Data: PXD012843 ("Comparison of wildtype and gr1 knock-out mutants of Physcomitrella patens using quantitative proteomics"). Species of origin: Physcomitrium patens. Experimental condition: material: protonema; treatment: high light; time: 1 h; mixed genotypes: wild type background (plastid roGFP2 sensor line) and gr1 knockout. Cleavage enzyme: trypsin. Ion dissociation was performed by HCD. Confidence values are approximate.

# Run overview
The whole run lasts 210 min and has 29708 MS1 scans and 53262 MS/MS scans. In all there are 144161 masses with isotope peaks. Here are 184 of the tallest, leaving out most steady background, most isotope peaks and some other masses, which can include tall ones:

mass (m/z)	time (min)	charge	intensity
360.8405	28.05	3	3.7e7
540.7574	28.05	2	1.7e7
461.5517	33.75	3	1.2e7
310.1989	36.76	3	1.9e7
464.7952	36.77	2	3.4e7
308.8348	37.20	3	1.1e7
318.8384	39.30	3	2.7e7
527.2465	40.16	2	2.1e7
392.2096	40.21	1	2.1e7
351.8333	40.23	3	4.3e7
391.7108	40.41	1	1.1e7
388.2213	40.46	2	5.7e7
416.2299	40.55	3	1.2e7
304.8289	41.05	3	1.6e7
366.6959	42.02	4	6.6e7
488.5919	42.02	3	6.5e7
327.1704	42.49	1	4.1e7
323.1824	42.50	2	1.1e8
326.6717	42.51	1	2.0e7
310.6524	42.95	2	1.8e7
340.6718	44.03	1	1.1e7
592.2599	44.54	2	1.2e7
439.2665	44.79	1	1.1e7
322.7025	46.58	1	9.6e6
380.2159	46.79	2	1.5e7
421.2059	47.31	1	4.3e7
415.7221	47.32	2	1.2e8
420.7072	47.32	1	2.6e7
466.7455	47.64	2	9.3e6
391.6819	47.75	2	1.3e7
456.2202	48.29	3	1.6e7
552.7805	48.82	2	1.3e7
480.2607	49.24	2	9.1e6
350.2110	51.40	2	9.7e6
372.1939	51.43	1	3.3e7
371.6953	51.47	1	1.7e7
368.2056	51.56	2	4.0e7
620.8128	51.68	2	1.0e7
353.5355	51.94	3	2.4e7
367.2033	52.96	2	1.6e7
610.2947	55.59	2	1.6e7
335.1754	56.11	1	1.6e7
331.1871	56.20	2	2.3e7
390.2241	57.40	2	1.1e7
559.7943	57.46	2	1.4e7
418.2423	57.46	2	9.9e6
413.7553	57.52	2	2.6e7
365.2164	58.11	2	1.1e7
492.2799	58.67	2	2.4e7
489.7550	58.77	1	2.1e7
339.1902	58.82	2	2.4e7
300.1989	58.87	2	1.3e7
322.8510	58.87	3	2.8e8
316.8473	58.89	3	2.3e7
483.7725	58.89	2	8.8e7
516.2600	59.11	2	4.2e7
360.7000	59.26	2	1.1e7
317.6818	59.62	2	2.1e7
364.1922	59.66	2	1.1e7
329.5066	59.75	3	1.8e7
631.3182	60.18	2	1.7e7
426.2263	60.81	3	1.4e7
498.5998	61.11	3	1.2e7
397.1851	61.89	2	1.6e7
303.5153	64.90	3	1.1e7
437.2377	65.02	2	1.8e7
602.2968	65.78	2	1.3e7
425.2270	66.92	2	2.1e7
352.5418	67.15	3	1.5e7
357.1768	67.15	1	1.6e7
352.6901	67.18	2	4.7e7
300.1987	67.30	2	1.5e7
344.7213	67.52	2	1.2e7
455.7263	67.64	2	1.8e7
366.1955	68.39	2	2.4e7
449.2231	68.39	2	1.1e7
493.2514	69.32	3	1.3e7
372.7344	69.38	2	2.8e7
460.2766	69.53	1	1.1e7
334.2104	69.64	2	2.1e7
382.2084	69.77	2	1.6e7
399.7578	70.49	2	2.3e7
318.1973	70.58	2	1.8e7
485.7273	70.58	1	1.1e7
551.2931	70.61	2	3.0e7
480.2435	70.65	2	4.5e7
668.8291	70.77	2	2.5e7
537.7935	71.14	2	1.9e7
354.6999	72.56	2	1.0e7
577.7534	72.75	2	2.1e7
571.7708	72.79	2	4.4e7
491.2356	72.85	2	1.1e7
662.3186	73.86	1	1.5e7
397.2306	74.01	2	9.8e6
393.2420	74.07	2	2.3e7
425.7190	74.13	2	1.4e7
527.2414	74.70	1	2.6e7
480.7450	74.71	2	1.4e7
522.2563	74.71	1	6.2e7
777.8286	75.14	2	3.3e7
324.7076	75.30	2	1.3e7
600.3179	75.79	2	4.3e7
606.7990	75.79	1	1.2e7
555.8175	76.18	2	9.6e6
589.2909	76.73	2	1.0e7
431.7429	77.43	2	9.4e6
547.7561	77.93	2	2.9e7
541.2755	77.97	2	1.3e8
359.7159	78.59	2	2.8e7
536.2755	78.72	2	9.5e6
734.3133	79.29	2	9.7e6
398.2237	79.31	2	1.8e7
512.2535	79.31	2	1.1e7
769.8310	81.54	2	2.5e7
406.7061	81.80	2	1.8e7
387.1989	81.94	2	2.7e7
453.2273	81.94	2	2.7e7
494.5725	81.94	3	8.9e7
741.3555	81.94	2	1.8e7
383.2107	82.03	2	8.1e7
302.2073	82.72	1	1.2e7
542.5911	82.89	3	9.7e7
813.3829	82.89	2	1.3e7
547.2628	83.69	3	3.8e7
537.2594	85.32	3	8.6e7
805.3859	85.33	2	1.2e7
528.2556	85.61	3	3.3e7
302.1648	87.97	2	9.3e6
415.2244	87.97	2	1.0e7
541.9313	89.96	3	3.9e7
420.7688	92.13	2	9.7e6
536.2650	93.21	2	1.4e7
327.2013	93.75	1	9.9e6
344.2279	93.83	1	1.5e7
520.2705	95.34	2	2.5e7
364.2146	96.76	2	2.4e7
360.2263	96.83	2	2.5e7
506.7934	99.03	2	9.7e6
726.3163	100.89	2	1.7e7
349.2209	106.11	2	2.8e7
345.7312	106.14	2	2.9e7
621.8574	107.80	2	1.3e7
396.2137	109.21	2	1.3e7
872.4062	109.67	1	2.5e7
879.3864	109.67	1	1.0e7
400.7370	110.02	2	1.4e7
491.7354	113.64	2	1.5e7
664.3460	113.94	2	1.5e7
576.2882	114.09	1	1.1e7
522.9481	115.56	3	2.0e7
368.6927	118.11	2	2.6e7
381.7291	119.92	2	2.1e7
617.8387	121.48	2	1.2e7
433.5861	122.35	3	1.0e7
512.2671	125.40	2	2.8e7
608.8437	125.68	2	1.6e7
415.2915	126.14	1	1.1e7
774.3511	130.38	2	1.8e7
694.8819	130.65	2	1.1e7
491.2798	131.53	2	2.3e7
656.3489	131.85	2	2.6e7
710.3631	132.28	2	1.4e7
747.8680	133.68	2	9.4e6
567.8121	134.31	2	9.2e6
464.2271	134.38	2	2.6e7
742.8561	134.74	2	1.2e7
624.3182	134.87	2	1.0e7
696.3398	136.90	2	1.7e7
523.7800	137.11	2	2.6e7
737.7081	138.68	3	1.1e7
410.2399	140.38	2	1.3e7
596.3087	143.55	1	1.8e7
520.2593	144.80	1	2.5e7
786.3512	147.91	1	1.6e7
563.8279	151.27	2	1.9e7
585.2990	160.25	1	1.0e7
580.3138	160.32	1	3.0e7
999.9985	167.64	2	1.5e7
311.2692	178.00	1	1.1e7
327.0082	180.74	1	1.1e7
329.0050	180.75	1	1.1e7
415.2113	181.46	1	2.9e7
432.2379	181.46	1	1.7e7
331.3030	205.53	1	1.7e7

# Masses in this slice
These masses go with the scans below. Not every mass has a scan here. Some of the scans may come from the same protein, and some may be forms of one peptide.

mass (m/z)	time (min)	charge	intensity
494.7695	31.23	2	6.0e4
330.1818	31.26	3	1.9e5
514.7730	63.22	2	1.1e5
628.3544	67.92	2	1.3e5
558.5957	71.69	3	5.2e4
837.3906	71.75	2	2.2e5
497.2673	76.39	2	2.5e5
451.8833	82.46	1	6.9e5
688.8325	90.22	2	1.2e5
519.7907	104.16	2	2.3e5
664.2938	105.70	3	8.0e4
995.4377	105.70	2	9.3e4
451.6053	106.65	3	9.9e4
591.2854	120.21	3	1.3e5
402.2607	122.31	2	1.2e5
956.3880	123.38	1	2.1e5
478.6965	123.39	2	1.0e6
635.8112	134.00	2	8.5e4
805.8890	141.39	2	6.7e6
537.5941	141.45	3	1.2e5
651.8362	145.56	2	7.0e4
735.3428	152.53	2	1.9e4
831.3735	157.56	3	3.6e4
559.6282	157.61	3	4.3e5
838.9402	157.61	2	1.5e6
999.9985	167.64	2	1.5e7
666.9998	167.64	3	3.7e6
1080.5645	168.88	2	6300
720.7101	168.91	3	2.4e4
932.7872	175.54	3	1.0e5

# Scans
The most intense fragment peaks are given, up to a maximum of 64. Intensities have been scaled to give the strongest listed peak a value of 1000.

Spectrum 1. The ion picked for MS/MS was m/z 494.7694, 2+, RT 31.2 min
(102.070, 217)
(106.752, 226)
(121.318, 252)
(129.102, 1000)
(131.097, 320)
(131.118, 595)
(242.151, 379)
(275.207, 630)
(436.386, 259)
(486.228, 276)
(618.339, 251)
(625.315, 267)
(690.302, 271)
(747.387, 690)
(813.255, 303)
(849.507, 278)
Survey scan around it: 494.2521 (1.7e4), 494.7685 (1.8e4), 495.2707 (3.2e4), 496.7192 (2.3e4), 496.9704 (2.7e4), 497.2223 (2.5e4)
Fragment matches: 275.21 y(2) | 618.34 y(5) | 747.39 y(6) | 242.15 b(2) | 486.23 b(4) | 129.10 y(1)-H2O
Best match: LQEDLDKK (99%)
From: Uncharacterized protein (PHYPA_001127, A0A2K1L9L8)

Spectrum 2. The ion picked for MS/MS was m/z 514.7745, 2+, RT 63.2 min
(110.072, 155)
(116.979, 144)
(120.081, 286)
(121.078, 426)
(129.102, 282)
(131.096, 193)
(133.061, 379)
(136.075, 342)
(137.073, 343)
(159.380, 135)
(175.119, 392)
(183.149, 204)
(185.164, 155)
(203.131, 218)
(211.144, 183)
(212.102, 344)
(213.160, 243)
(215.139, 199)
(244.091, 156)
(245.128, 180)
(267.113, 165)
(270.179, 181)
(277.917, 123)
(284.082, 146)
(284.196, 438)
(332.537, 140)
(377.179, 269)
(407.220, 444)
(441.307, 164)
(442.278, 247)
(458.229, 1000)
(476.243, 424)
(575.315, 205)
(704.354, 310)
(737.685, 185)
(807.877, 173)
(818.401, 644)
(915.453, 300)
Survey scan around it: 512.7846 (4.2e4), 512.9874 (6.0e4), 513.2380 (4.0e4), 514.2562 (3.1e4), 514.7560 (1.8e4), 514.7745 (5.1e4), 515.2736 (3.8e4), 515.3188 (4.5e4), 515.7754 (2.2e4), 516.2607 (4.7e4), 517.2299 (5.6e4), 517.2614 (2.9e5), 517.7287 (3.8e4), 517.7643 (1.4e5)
Fragment matches: 175.12 y(1) | 377.18 y(3) | 476.24 y(4) | 575.32 y(5) | 704.35 y(6) | 818.40 y(7) | 915.45 y(8) | 458.23 y(8)^2 | 211.14 b(2) | 183.15 a(2)
Best match: IPNEVVSDR (99%)
From: UDP-glucose:glycoprotein glucosyltransferase (LOC112280605, A0A7I4DAT4)

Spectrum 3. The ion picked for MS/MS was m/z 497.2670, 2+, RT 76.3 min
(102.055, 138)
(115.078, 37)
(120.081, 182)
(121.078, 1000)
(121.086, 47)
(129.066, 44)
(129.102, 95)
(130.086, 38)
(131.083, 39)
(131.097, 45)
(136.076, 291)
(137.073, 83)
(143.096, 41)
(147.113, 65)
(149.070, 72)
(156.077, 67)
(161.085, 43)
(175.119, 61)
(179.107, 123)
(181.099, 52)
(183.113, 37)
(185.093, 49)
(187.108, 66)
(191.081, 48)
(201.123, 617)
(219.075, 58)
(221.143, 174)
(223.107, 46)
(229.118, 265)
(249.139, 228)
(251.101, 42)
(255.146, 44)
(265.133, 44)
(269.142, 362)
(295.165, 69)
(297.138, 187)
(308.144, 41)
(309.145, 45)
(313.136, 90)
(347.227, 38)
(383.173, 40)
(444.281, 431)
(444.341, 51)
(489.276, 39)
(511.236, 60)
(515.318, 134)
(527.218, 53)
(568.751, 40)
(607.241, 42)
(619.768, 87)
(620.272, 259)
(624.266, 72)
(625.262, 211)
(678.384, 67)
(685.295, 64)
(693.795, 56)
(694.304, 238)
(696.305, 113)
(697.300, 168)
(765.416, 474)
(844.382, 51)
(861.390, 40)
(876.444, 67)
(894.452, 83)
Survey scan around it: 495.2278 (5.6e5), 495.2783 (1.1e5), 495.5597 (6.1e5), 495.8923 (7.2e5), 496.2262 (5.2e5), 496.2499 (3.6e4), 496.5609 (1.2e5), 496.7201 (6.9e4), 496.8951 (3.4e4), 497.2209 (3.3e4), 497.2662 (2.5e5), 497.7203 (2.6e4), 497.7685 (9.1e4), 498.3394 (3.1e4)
Fragment matches: 147.11 y(1) | 347.23 y(3) | 444.28 y(4) | 515.32 y(5) | 678.38 y(6) | 765.42 y(7) | 894.45 y(8) | 229.12 b(2) | 129.10 y(1)-H2O | 130.09 y(1)-NH3 | 876.44 y(8)-H2O | 201.12 a(2) | 102.06 immonium E | 136.08 immonium Y
Best match: VESYAPSLK (99%)
From: Uncharacterized protein (LOC112288143, A0A2K1JTF1)

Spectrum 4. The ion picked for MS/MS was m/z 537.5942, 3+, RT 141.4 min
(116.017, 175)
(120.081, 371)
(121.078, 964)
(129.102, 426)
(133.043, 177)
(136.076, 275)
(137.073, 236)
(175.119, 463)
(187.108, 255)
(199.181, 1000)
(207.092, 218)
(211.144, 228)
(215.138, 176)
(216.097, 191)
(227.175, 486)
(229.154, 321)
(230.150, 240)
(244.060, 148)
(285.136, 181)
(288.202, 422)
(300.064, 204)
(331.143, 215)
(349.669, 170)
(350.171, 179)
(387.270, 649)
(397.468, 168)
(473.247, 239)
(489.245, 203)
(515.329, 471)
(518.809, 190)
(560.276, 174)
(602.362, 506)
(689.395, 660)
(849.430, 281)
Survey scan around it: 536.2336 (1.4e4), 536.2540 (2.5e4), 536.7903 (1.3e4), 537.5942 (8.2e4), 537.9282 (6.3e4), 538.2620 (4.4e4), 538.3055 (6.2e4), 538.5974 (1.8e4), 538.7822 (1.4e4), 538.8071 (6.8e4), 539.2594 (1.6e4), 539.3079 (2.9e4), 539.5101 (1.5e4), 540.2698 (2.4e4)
Fragment matches: 175.12 y(1) | 288.20 y(2) | 387.27 y(3) | 515.33 y(4) | 602.36 y(5) | 689.40 y(6) | 211.14 b(2) | 489.25 b(4) | 120.08 immonium F | 133.04 immonium C(cam)
Best match: LPMFGC(cam)TDSSQVLR (99%)
From: Ribulose bisphosphate carboxylase small subunit, chloroplastic (LOC112290816, A0A2K1JM50)

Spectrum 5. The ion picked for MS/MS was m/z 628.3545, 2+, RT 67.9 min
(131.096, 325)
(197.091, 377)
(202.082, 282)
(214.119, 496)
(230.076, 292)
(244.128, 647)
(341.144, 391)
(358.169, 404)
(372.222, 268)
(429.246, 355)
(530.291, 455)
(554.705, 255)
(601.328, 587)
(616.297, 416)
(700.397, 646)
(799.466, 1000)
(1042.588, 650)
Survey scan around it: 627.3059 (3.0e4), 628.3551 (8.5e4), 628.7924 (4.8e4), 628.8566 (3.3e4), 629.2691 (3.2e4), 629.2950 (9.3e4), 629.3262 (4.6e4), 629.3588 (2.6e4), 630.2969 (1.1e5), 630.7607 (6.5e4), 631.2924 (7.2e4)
Fragment matches: 372.22 y(4) | 429.25 y(5) | 530.29 y(6) | 601.33 y(7) | 700.40 y(8) | 799.47 y(9) | 1042.59 y(12) | 214.12 b(2) | 358.17 b(4) | 197.09 b(2)-NH3 | 341.14 b(4)-NH3 | 202.08 int(NS) | 244.13 int(SGV)
Best match: VNSGVVVATGPGAK (99%)
From: Protein groES (LOC112290075, A9T2E1)

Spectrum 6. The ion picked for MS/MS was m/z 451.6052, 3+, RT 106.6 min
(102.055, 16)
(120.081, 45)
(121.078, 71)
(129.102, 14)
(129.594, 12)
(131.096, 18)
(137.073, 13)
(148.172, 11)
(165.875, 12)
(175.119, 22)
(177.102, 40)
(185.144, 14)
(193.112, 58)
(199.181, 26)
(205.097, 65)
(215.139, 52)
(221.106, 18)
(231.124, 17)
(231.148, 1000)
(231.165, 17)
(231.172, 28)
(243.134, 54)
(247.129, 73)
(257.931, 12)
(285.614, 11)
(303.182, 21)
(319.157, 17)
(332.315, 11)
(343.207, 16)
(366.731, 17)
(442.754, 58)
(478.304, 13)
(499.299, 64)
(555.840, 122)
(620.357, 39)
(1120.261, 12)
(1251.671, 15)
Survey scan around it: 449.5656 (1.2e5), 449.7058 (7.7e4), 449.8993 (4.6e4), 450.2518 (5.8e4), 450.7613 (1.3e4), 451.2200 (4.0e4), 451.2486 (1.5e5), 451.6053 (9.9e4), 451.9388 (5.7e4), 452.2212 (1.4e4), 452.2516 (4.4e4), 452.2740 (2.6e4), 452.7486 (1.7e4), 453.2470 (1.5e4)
Fragment matches: 175.12 y(1) | 343.21 y(3) | 442.75 y(8)^2 | 499.30 y(9)^2 | 555.84 y(10)^2 | 620.36 y(11)^2 | 243.13 b(2) | 215.14 a(2) | 102.06 immonium E
Best match: IEIIGTNLRPAR (99%)
From: a variant or close relative of RRM domain-containing protein (LOC112293161, A0A2K1J9J0)

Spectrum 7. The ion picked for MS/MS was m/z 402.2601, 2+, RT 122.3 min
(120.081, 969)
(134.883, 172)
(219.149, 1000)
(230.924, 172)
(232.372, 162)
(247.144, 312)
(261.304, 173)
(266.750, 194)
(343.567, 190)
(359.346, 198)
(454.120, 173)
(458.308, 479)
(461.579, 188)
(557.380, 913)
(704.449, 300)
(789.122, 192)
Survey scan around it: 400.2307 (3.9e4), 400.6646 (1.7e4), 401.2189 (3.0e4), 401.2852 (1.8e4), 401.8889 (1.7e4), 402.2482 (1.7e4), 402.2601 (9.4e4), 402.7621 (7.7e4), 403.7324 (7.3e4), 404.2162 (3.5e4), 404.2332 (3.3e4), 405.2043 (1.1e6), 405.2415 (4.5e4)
Fragment matches: 458.31 y(4) | 557.38 y(5) | 704.45 y(6) | 247.14 b(2) | 219.15 a(2) | 120.08 immonium F
Best match: VFVGILR (90%)
From: V-type proton ATPase subunit H (LOC112291446, A9RPX6)

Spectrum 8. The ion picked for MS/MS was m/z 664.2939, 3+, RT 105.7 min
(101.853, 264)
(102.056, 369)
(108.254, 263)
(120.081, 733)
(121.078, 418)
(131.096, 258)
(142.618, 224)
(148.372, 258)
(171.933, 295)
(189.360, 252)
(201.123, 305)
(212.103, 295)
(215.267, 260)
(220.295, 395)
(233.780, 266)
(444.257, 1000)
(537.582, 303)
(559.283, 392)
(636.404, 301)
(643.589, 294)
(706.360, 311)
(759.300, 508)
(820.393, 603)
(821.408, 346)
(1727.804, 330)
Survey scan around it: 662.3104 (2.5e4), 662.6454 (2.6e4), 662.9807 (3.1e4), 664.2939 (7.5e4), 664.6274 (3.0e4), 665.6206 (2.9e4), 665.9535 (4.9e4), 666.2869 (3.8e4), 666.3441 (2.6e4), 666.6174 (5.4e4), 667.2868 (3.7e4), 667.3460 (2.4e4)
Fragment matches: 444.26 y(4) | 559.28 y(5) | 706.36 y(6) | 820.39 y(7) | 759.30 b(7) | 102.06 immonium E | 120.08 immonium F
Best match: VPEGC(cam)TDPNAENFDPTAR isolated at M+1 (90%)
From: Ribulose bisphosphate carboxylase/oxygenase activase, chloroplastic (LOC112290569, A9RES5)

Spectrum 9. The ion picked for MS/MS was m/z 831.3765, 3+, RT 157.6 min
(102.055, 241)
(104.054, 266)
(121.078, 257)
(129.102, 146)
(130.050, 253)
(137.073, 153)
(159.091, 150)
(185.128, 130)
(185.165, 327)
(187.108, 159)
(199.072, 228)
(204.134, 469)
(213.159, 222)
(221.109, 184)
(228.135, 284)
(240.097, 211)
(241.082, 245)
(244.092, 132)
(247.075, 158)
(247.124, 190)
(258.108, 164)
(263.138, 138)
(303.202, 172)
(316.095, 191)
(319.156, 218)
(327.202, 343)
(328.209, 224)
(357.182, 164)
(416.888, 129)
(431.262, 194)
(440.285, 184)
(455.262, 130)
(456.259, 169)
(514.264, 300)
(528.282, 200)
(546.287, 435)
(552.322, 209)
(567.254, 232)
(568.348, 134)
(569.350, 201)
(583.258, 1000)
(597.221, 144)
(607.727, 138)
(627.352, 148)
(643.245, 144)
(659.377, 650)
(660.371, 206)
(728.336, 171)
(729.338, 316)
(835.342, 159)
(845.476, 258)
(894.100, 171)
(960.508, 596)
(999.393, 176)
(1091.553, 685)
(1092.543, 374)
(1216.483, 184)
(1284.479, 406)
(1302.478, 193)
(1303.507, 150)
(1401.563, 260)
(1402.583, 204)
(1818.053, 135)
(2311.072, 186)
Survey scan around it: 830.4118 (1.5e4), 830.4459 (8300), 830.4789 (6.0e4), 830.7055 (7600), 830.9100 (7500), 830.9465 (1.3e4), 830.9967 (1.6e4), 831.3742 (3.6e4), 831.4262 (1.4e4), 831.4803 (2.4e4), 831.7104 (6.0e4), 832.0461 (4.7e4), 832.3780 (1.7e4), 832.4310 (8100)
Fragment matches: 204.13 y(2) | 303.20 y(3) | 431.26 y(4) | 546.29 y(5) | 659.38 y(6) | 845.48 y(8) | 960.51 y(9) | 1091.55 y(10) | 130.05 b(1) | 999.39 b(9) | 1401.56 b(13) | 129.10 y(1)-H2O | 187.11 y(2)-NH3 | 528.28 y(5)-H2O | 241.08 b(2)-H2O | 1284.48 b(12)-H2O | 643.25 b(12)-NH3^2 | 102.06 a(1) | 104.05 immonium M
Best match: (ac)-SEQSDVSHSSESVMDSVIDQVGK (90%)
From: Reticulon-like protein (LOC112289448, A0A2K1JPG2)

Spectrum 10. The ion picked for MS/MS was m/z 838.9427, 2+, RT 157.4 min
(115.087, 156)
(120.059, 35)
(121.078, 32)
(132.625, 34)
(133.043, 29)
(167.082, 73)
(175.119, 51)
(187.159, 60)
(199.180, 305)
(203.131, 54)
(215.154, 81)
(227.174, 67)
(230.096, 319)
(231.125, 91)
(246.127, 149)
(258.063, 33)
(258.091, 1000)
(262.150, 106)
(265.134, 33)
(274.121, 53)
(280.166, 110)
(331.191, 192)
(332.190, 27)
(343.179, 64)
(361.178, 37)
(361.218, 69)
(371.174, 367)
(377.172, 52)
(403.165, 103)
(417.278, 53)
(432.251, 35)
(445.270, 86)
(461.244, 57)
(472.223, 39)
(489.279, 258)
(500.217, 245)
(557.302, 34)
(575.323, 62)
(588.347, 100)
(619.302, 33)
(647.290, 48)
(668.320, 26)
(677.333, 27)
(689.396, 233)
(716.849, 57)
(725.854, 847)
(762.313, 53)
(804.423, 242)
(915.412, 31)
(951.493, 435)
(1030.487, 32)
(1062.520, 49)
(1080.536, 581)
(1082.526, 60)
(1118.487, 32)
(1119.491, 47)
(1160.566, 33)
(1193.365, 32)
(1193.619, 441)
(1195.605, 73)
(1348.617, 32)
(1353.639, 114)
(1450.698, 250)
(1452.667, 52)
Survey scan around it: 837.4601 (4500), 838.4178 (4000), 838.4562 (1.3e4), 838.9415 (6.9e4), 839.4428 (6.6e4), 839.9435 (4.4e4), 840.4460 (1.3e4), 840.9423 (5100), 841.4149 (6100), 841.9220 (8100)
Fragment matches: 175.12 y(1) | 262.15 y(2) | 361.22 y(3) | 432.25 y(4) | 489.28 y(5) | 588.35 y(6) | 689.40 y(7) | 804.42 y(8) | 951.49 y(9) | 1080.54 y(10) | 1193.62 y(11) | 1353.64 y(12) | 677.33 y(12)^2 | 1450.70 y(13) | 725.85 y(13)^2 | 227.17 b(2) | 1062.52 y(10)-H2O | 668.32 y(12)-H2O^2 | 716.85 y(13)-H2O^2 | 199.18 a(2) | 230.10 int(PC(cam)-CO) | 246.13 int(C(cam)I-CO) | 258.09 int(PC(cam)) | 274.12 int(C(cam)I) | 371.17 int(IPC(cam)) | 403.17 int(C(cam)IE) | 500.22 int(PC(cam)IE) | 647.29 int(PC(cam)IEF) | 762.31 int(PC(cam)IEFD) | 133.04 immonium C(cam)
Best match: LIPC(cam)IEFDTVGAVSR (99%)
From: Ribulose bisphosphate carboxylase small subunit, chloroplastic (LOC112290816, A0A2K1JM50)

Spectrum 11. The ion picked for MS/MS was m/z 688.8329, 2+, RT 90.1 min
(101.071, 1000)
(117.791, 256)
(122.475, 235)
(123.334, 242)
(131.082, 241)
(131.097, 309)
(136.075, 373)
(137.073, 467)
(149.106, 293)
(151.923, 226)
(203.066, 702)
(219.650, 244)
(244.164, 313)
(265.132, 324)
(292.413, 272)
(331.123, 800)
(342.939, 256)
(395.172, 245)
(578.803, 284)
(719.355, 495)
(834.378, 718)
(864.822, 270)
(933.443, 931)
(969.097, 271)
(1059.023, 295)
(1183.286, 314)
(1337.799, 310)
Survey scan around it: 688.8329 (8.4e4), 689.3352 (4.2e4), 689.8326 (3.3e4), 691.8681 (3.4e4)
Fragment matches: 719.36 y(7) | 834.38 y(8) | 933.44 y(9) | 203.07 b(2) | 331.12 b(3) | 101.07 immonium Q
Best match: SDQLVDGEGELSK (90%)
From: Coatomer subunit beta' (LOC112275632, A0A2K1KZQ0)

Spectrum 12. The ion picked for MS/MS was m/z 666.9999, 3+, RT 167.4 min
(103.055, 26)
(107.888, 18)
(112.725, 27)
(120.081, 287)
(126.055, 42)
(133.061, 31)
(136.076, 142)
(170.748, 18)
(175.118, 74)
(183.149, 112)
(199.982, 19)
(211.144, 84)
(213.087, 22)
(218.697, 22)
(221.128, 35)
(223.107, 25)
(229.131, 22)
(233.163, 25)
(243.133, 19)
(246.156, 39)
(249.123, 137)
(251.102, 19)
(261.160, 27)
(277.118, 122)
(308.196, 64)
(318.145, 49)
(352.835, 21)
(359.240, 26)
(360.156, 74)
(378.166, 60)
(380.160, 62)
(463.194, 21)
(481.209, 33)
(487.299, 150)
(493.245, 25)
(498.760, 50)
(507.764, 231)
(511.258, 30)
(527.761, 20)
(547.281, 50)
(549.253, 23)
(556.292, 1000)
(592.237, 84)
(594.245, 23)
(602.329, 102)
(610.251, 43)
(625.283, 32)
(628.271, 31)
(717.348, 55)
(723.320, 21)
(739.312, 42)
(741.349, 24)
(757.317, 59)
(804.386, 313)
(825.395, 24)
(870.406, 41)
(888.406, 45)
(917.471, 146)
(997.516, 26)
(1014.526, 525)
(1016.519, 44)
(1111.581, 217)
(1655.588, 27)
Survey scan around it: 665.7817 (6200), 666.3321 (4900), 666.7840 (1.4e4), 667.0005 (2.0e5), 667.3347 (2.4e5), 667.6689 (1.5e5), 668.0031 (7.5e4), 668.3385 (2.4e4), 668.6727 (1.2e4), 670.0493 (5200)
Fragment matches: 175.12 y(1) | 246.16 y(2) | 359.24 y(3) | 487.30 y(4) | 602.33 y(5) | 717.35 y(6) | 804.39 y(7) | 917.47 y(8) | 1014.53 y(9) | 507.76 y(9)^2 | 1111.58 y(10) | 556.29 y(10)^2 | 277.12 b(2) | 378.17 b(3) | 888.41 b(7) | 229.13 y(2)-NH3 | 498.76 y(9)-H2O^2 | 547.28 y(10)-H2O^2 | 360.16 b(3)-H2O | 757.32 b(6)-H2O | 870.41 b(7)-H2O | 249.12 a(2) | 183.15 int(LP-CO) | 211.14 int(LP) | 223.11 int(SY-CO) | 251.10 int(SY) | 308.20 int(LPP) | 511.26 int(FSYL) | 625.28 int(PPLSDD) | 120.08 immonium F | 136.08 immonium Y
Best match: FETFSYLPPLSDDQIAR (99%)
From: Ribulose bisphosphate carboxylase small subunit, chloroplastic (LOC112290816, A0A2K1JM50)

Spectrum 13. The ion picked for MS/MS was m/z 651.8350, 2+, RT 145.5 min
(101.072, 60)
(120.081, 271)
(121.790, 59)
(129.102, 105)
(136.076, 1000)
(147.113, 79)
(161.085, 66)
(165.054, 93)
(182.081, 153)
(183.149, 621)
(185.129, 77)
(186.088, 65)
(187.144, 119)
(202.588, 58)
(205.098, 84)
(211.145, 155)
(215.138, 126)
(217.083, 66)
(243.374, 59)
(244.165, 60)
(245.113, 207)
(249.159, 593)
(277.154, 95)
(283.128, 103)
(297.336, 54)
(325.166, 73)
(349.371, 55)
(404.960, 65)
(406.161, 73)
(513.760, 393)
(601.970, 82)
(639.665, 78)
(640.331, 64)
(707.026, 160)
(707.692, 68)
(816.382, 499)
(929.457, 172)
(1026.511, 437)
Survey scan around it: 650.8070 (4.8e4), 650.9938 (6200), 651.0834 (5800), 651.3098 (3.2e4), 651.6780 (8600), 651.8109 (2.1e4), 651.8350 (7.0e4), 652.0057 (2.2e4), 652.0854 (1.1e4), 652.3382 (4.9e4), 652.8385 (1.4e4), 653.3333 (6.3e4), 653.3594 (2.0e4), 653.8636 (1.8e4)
Fragment matches: 147.11 y(1) | 816.38 y(6) | 929.46 y(7) | 1026.51 y(8) | 513.76 y(8)^2 | 277.15 b(2) | 129.10 y(1)-H2O | 249.16 a(2) | 183.15 int(LP-CO) | 211.15 int(LP) | 406.16 int(FEE) | 120.08 immonium F | 136.08 immonium Y
Best match: YLPIFEETYK (80%)
From: VHS domain-containing protein (LOC112278764, A0A7I4CYX3), if the peptide is right

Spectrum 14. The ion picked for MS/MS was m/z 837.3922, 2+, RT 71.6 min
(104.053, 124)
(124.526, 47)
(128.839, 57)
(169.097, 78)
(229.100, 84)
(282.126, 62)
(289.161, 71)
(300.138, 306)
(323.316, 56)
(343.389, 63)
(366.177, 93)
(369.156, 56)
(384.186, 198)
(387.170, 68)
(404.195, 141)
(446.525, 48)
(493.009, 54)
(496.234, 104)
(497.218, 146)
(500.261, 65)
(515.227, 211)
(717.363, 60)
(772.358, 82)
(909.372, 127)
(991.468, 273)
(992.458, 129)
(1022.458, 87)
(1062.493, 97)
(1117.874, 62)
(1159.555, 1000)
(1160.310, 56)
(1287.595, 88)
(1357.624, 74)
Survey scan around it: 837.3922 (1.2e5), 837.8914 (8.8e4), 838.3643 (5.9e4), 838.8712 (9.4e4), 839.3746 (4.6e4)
Fragment matches: 289.16 y(2) | 500.26 y(5) | 404.20 y(8)^2 | 991.47 y(10) | 496.23 y(10)^2 | 1062.49 y(11) | 1159.56 y(12) | 1287.60 y(13) | 229.10 b(2) | 300.14 b(3) | 387.17 b(4) | 515.23 b(5) | 1357.62 y(14)-NH3 | 282.13 b(3)-H2O | 369.16 b(4)-H2O | 497.22 b(5)-H2O | 169.10 int(PA) | 384.19 int(PASQ) | 104.05 immonium M
Best match: MPASQPAPSSGYGPGNR (99%)
From: Reticulon-like protein (LOC112289448, A0A2K1JPG2)

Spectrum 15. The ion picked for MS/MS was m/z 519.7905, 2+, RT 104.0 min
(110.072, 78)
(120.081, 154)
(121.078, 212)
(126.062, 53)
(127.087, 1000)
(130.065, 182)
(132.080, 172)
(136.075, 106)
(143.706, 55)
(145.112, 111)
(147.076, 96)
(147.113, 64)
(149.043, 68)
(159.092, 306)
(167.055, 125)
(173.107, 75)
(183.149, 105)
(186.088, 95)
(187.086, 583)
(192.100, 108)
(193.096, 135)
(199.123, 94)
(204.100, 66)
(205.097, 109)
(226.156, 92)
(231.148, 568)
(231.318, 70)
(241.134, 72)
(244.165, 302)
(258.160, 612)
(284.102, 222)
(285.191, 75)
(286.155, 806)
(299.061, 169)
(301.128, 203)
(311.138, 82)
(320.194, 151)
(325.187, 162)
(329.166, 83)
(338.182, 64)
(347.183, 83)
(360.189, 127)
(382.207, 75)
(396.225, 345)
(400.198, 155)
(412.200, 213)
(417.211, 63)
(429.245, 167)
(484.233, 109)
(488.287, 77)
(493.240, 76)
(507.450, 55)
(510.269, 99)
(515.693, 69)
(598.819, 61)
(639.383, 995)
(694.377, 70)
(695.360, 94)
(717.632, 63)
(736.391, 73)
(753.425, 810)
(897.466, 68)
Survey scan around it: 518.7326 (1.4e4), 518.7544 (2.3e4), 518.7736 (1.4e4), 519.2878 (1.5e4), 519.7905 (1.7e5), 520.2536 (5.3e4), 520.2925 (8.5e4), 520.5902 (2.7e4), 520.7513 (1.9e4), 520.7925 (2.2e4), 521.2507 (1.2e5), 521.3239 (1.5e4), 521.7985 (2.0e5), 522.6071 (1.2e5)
Fragment matches: 147.11 y(1) | 244.17 y(2) | 429.25 y(4) | 639.38 y(6) | 320.19 y(6)^2 | 753.43 y(7) | 286.16 b(2) | 400.20 b(3) | 226.16 y(2)-H2O | 736.39 y(7)-NH3 | 258.16 a(2) | 325.19 int(NPI) | 382.21 int(NPIG) | 396.23 int(PIGQ) | 159.09 immonium W
Best match: VWNPIGQPK (98%)
From: Ribulose bisphosphate carboxylase small subunit, chloroplastic (LOC112290816, A0A2K1JM50)

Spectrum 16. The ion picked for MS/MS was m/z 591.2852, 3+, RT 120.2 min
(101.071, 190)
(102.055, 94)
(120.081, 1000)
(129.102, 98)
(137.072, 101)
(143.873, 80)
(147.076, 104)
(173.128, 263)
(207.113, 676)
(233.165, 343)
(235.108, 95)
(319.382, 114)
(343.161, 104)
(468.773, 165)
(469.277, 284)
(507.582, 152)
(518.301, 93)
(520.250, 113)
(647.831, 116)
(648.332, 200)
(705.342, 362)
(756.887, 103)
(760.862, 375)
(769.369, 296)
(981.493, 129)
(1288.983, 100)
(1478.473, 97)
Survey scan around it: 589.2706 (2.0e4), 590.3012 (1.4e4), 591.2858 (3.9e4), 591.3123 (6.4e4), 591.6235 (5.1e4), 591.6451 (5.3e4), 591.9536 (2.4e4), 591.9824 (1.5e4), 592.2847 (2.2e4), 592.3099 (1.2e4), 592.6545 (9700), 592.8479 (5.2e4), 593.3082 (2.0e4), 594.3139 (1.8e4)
Fragment matches: 518.30 y(4) | 468.77 y(7)^2 | 647.83 y(10)^2 | 705.34 y(11)^2 | 769.37 y(12)^2 | 235.11 b(2) | 760.86 y(12)-NH3^2 | 207.11 a(2) | 101.07 immonium Q | 102.06 immonium E | 120.08 immonium F
Best match: SFQDNEDVYRPFVR (90%)
From: V-type proton ATPase subunit H (LOC112291446, A9RPX6)

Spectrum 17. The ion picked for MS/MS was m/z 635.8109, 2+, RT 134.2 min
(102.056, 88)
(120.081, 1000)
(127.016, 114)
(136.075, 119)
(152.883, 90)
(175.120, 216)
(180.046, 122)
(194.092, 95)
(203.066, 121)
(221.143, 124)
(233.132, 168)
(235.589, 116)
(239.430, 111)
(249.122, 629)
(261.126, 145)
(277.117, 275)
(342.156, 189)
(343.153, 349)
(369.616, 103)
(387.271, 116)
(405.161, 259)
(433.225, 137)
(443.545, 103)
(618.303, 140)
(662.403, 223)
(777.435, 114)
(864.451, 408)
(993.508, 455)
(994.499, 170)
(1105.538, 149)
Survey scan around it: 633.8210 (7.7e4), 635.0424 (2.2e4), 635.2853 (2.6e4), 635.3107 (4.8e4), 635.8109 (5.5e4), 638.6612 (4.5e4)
Fragment matches: 175.12 y(1) | 387.27 y(3) | 662.40 y(5) | 777.44 y(6) | 864.45 y(7) | 993.51 y(8) | 277.12 b(2) | 1105.54 y(9)-NH3 | 249.12 a(2) | 203.07 int(SD) | 102.06 immonium E | 120.08 immonium F
Best match: FEESDFQVLR isolated at M+1 (99%)
From: V-type proton ATPase subunit H (LOC112291446, A9RPX6)

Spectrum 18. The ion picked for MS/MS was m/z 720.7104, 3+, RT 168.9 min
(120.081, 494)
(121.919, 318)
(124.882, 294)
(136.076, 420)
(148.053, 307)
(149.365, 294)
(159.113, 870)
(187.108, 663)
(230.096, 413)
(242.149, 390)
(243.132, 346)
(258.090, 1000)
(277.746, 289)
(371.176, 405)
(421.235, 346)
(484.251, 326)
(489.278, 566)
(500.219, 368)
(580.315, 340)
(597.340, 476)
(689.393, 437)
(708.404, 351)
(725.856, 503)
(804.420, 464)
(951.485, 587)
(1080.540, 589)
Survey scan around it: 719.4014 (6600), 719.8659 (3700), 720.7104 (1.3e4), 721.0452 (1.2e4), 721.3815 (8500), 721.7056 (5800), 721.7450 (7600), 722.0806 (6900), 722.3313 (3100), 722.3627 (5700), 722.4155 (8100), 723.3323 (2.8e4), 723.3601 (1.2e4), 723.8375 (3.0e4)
Against scan 10, the neutral mass is about 483.24 Da heavier. Shared peaks include that scan's y(5), y(7), y(8), y(9), y(10) and y(13)^2.
Fragment matches: 489.28 y(5) | 689.39 y(7) | 804.42 y(8) | 951.49 y(9) | 1080.54 y(10) | 725.86 y(13)^2 | 242.15 b(2) | 484.25 b(4) | 597.34 b(5) | 580.32 b(5)-NH3 | 159.11 int(VS-CO) | 187.11 int(VS) | 230.10 int(PC(cam)-CO) | 243.13 int(IE) | 258.09 int(PC(cam)) | 371.18 int(IPC(cam)) | 500.22 int(PC(cam)IE) | 120.08 immonium F
Best match: IQQNLIPC(cam)IEFDTVGAVSR (99%)
From: Ribulose bisphosphate carboxylase small subunit, chloroplastic (LOC112290816, A0A2K1JM50)

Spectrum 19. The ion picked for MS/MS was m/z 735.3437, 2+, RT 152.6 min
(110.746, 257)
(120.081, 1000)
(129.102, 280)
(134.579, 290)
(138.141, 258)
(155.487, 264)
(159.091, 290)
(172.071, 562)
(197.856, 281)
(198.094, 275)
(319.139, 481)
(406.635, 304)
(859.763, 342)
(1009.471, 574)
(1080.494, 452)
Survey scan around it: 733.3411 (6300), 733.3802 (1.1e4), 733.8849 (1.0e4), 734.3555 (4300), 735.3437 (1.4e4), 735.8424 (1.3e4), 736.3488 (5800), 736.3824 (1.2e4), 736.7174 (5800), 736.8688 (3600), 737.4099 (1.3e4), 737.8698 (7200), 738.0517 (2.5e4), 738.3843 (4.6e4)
Fragment matches: 1009.47 y(9) | 1080.49 y(10) | 172.07 b(2) | 319.14 b(3) | 129.10 y(1)-H2O | 120.08 immonium F
Best match: GNFAAEMVDLGMSK (90%)
From: V-type proton ATPase subunit H (LOC112291446, A9RPX6)

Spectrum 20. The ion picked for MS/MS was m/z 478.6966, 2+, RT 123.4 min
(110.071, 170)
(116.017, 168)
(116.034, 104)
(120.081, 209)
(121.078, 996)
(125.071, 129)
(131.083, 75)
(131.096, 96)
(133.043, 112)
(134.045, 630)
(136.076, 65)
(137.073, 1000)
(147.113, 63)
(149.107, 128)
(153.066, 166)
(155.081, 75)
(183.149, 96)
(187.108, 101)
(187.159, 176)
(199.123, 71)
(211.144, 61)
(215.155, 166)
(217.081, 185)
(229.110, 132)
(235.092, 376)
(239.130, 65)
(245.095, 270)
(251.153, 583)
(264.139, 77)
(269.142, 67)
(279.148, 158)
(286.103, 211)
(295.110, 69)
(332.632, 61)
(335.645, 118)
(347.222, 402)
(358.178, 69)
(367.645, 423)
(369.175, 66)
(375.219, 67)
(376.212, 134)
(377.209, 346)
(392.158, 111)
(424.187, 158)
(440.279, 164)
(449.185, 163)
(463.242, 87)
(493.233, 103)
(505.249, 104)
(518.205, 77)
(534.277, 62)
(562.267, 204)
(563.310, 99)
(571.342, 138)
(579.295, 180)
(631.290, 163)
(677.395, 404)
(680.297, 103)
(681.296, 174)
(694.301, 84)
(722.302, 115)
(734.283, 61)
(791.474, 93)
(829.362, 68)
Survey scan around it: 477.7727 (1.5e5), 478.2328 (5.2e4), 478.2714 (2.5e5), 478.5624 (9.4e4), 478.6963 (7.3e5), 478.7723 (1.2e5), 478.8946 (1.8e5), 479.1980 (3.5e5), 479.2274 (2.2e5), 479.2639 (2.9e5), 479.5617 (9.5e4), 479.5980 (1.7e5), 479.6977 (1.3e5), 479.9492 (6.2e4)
Fragment matches: 134.05 y(1) | 235.09 y(2) | 211.14 b(2) | 358.18 b(3) | 505.25 b(4) | 562.27 b(5) | 722.30 b(6) | 116.03 y(1)-H2O | 217.08 y(2)-H2O | 183.15 a(2) | 534.28 a(5) | 694.30 a(6) | 120.08 immonium F | 133.04 immonium C(cam)
Best match: LPM(ox)FGC(cam)TD (99%)
From: Ribulose bisphosphate carboxylase small subunit, chloroplastic (LOC112290816, A0A2K1JM50)

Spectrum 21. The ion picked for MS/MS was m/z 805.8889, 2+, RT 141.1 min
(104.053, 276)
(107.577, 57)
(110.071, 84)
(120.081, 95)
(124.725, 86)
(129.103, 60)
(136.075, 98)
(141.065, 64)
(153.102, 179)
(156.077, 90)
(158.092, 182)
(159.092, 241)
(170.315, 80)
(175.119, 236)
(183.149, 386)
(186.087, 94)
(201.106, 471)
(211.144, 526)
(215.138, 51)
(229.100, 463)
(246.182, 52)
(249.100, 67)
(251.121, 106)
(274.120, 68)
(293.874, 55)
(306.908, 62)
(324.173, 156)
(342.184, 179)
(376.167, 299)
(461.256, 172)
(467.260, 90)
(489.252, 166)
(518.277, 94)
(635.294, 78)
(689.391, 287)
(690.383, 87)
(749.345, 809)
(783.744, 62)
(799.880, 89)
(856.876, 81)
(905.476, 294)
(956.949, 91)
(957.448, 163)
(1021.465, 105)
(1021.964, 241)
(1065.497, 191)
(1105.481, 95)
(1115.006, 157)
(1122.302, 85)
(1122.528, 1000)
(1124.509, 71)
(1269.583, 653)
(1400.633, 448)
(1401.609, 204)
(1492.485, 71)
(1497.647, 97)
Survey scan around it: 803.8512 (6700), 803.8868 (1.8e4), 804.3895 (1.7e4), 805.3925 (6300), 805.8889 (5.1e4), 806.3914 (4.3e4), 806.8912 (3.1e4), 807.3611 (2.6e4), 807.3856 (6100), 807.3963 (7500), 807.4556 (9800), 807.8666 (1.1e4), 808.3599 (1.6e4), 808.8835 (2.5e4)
Same neutral mass as scan 4, in a different charge state and at about the same time. The peaks in common include that scan's b(2), b(4), y(1) and y(6).
Fragment matches: 175.12 y(1) | 689.39 y(6) | 905.48 y(8) | 1065.50 y(9) | 1122.53 y(10) | 1269.58 y(11) | 635.29 y(11)^2 | 1400.63 y(12) | 749.35 y(13)^2 | 211.14 b(2) | 342.18 b(3) | 489.25 b(4) | 158.09 y(1)-NH3 | 1105.48 y(10)-NH3 | 324.17 b(3)-H2O | 183.15 a(2) | 461.26 a(4) | 201.11 int(PM-CO) | 229.10 int(PM) | 376.17 int(PMF) | 104.05 immonium M | 120.08 immonium F
Best match: LPMFGC(cam)TDSSQVLR (99%)
From: Ribulose bisphosphate carboxylase small subunit, chloroplastic (LOC112290816, A0A2K1JM50)

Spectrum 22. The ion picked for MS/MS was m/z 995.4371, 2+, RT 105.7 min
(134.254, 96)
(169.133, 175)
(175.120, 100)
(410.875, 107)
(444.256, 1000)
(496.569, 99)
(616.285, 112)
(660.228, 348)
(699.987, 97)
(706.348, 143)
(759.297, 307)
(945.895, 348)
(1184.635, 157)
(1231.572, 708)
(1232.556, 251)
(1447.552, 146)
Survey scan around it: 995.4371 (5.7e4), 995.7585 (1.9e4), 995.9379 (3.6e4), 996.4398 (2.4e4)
Fragment matches: 175.12 y(1) | 444.26 y(4) | 706.35 y(6) | 1231.57 y(11) | 616.29 y(11)^2 | 945.90 y(17)^2 | 759.30 b(7) | 169.13 a(2) | 660.23 int(PEGC(cam)TD)
Best match: VPEGC(cam)TDPNAENFDPTAR (90%)
From: Ribulose bisphosphate carboxylase/oxygenase activase, chloroplastic (LOC112290569, A9RES5)

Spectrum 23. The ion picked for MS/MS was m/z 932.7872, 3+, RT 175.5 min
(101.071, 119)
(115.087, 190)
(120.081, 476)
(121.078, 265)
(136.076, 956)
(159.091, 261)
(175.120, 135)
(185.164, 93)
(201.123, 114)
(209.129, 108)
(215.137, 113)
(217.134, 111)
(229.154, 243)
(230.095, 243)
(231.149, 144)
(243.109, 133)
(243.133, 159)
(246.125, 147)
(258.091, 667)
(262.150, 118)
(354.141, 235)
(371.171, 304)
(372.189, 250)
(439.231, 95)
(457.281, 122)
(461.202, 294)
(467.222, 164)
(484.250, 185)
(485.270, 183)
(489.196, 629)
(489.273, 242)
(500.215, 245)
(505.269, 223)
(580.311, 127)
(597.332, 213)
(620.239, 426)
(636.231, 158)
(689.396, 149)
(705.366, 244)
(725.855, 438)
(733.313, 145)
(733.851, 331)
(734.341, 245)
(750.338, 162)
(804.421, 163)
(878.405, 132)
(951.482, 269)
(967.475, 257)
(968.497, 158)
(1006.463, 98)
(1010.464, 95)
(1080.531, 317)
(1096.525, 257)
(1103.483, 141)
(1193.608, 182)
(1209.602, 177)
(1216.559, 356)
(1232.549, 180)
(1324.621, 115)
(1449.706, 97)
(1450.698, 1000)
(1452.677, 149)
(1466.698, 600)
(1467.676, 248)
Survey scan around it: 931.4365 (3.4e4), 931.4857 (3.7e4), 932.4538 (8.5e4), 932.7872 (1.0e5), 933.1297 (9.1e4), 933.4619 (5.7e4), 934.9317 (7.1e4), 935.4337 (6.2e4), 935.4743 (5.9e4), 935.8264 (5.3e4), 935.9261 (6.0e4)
Relative to scan 18, this peptide measures about 636.23 Da heavier. The peaks in common include that scan's y(5), y(7), y(8), y(9), y(10) and y(13)^2.
Fragment matches: 175.12 y(1) | 262.15 y(2) | 489.27 y(5) | 689.40 y(7) | 804.42 y(8) | 951.48 y(9) | 1080.53 y(10) | 1193.61 y(11) | 1450.70 y(13) | 725.86 y(13)^2 | 750.34 b(6) | 878.41 b(7) | 1006.46 b(8) | 489.20 b(4)-NH3 | 620.24 b(5)-NH3 | 733.31 b(6)-NH3 | 1103.48 b(9)-NH3 | 1216.56 b(10)-NH3 | 101.07 a(1) | 201.12 int(TV) | 215.14 int(IE-CO) | 230.10 int(PC(cam)-CO) | 243.11 int(QN) | 243.13 int(IE) | 258.09 int(PC(cam)) | 371.17 int(IPC(cam)) | 484.25 int(IQQN) | 500.22 int(PC(cam)IE) | 120.08 immonium F | 136.08 immonium Y
Best match: QVDYMIQQNLIPC(cam)IEFDTVGAVSR (90%)
From: Ribulose bisphosphate carboxylase small subunit, chloroplastic (LOC112290816, A0A2K1JM50)

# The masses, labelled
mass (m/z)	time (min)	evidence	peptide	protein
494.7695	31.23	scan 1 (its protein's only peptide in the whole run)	LQEDLDKK	Uncharacterized protein (A0A2K1L9L8) (rests on one peptide)
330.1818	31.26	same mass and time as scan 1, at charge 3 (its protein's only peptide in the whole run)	LQEDLDKK	Uncharacterized protein (A0A2K1L9L8) (rests on one peptide)
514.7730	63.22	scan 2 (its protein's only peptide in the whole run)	IPNEVVSDR	UDP-glucose:glycoprotein glucosyltransferase (A0A7I4DAT4) (rests on one peptide)
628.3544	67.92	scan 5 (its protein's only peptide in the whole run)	VNSGVVVATGPGAK	Protein groES (A9T2E1) (rests on one peptide)
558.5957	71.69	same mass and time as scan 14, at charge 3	MPASQPAPSSGYGPGNR	Reticulon-like protein (A0A2K1JPG2)
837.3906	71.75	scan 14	MPASQPAPSSGYGPGNR	Reticulon-like protein (A0A2K1JPG2)
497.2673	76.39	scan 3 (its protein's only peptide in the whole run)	VESYAPSLK	Uncharacterized protein (A0A2K1JTF1) (rests on one peptide)
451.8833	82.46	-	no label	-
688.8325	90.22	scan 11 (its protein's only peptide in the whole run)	SDQLVDGEGELSK	Coatomer subunit beta' (A0A2K1KZQ0) (rests on one peptide)
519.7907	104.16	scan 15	VWNPIGQPK	Ribulose bisphosphate carboxylase small subunit, chloroplastic (A0A2K1JM50)
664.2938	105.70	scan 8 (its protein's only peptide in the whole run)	VPEGC(cam)TDPNAENFDPTAR isolated at M+1	Ribulose bisphosphate carboxylase/oxygenase activase, chloroplastic (A9RES5) (rests on one peptide)
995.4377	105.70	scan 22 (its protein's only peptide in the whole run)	VPEGC(cam)TDPNAENFDPTAR	Ribulose bisphosphate carboxylase/oxygenase activase, chloroplastic (A9RES5) (rests on one peptide)
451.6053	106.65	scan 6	IEIIGTNLRPAR	a variant or close relative of RRM domain-containing protein (A0A2K1J9J0)
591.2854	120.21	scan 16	SFQDNEDVYRPFVR	V-type proton ATPase subunit H (A9RPX6)
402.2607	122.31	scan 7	VFVGILR	V-type proton ATPase subunit H (A9RPX6)
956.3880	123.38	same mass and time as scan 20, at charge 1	LPM(ox)FGC(cam)TD	Ribulose bisphosphate carboxylase small subunit, chloroplastic (A0A2K1JM50)
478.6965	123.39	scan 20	LPM(ox)FGC(cam)TD	Ribulose bisphosphate carboxylase small subunit, chloroplastic (A0A2K1JM50)
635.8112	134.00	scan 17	FEESDFQVLR isolated at M+1	V-type proton ATPase subunit H (A9RPX6)
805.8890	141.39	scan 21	LPMFGC(cam)TDSSQVLR	Ribulose bisphosphate carboxylase small subunit, chloroplastic (A0A2K1JM50)
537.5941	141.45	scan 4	LPMFGC(cam)TDSSQVLR	Ribulose bisphosphate carboxylase small subunit, chloroplastic (A0A2K1JM50)
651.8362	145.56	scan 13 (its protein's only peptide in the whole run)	YLPIFEETYK (uncertain)	VHS domain-containing protein (A0A7I4CYX3), if the peptide is right (rests on one peptide)
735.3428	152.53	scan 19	GNFAAEMVDLGMSK	V-type proton ATPase subunit H (A9RPX6)
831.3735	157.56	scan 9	(ac)-SEQSDVSHSSESVMDSVIDQVGK	Reticulon-like protein (A0A2K1JPG2)
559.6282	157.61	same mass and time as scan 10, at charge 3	LIPC(cam)IEFDTVGAVSR	Ribulose bisphosphate carboxylase small subunit, chloroplastic (A0A2K1JM50)
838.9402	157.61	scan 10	LIPC(cam)IEFDTVGAVSR	Ribulose bisphosphate carboxylase small subunit, chloroplastic (A0A2K1JM50)
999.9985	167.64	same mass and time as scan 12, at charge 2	FETFSYLPPLSDDQIAR	Ribulose bisphosphate carboxylase small subunit, chloroplastic (A0A2K1JM50)
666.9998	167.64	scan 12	FETFSYLPPLSDDQIAR	Ribulose bisphosphate carboxylase small subunit, chloroplastic (A0A2K1JM50)
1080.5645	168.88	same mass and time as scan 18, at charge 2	IQQNLIPC(cam)IEFDTVGAVSR	Ribulose bisphosphate carboxylase small subunit, chloroplastic (A0A2K1JM50)
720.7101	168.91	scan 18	IQQNLIPC(cam)IEFDTVGAVSR	Ribulose bisphosphate carboxylase small subunit, chloroplastic (A0A2K1JM50)
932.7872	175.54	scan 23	QVDYMIQQNLIPC(cam)IEFDTVGAVSR	Ribulose bisphosphate carboxylase small subunit, chloroplastic (A0A2K1JM50)

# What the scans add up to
- Scans 4, 10, 12, 15, 18, 20, 21 and 23: 7 peptides of Ribulose bisphosphate carboxylase small subunit, chloroplastic (LOC112290816, A0A2K1JM50). These scans cover residues 145-194 and 216-229 of its 265 residues.
- Scans 7, 16, 17 and 19: 4 peptides of V-type proton ATPase subunit H (LOC112291446, A9RPX6). These scans cover residues 59-65, 98-111, 281-294 and 361-370 of its 448 residues.
- Scans 9 and 14: 2 peptides of Reticulon-like protein (LOC112289448, A0A2K1JPG2). These scans cover residues 2-41 of its 244 residues.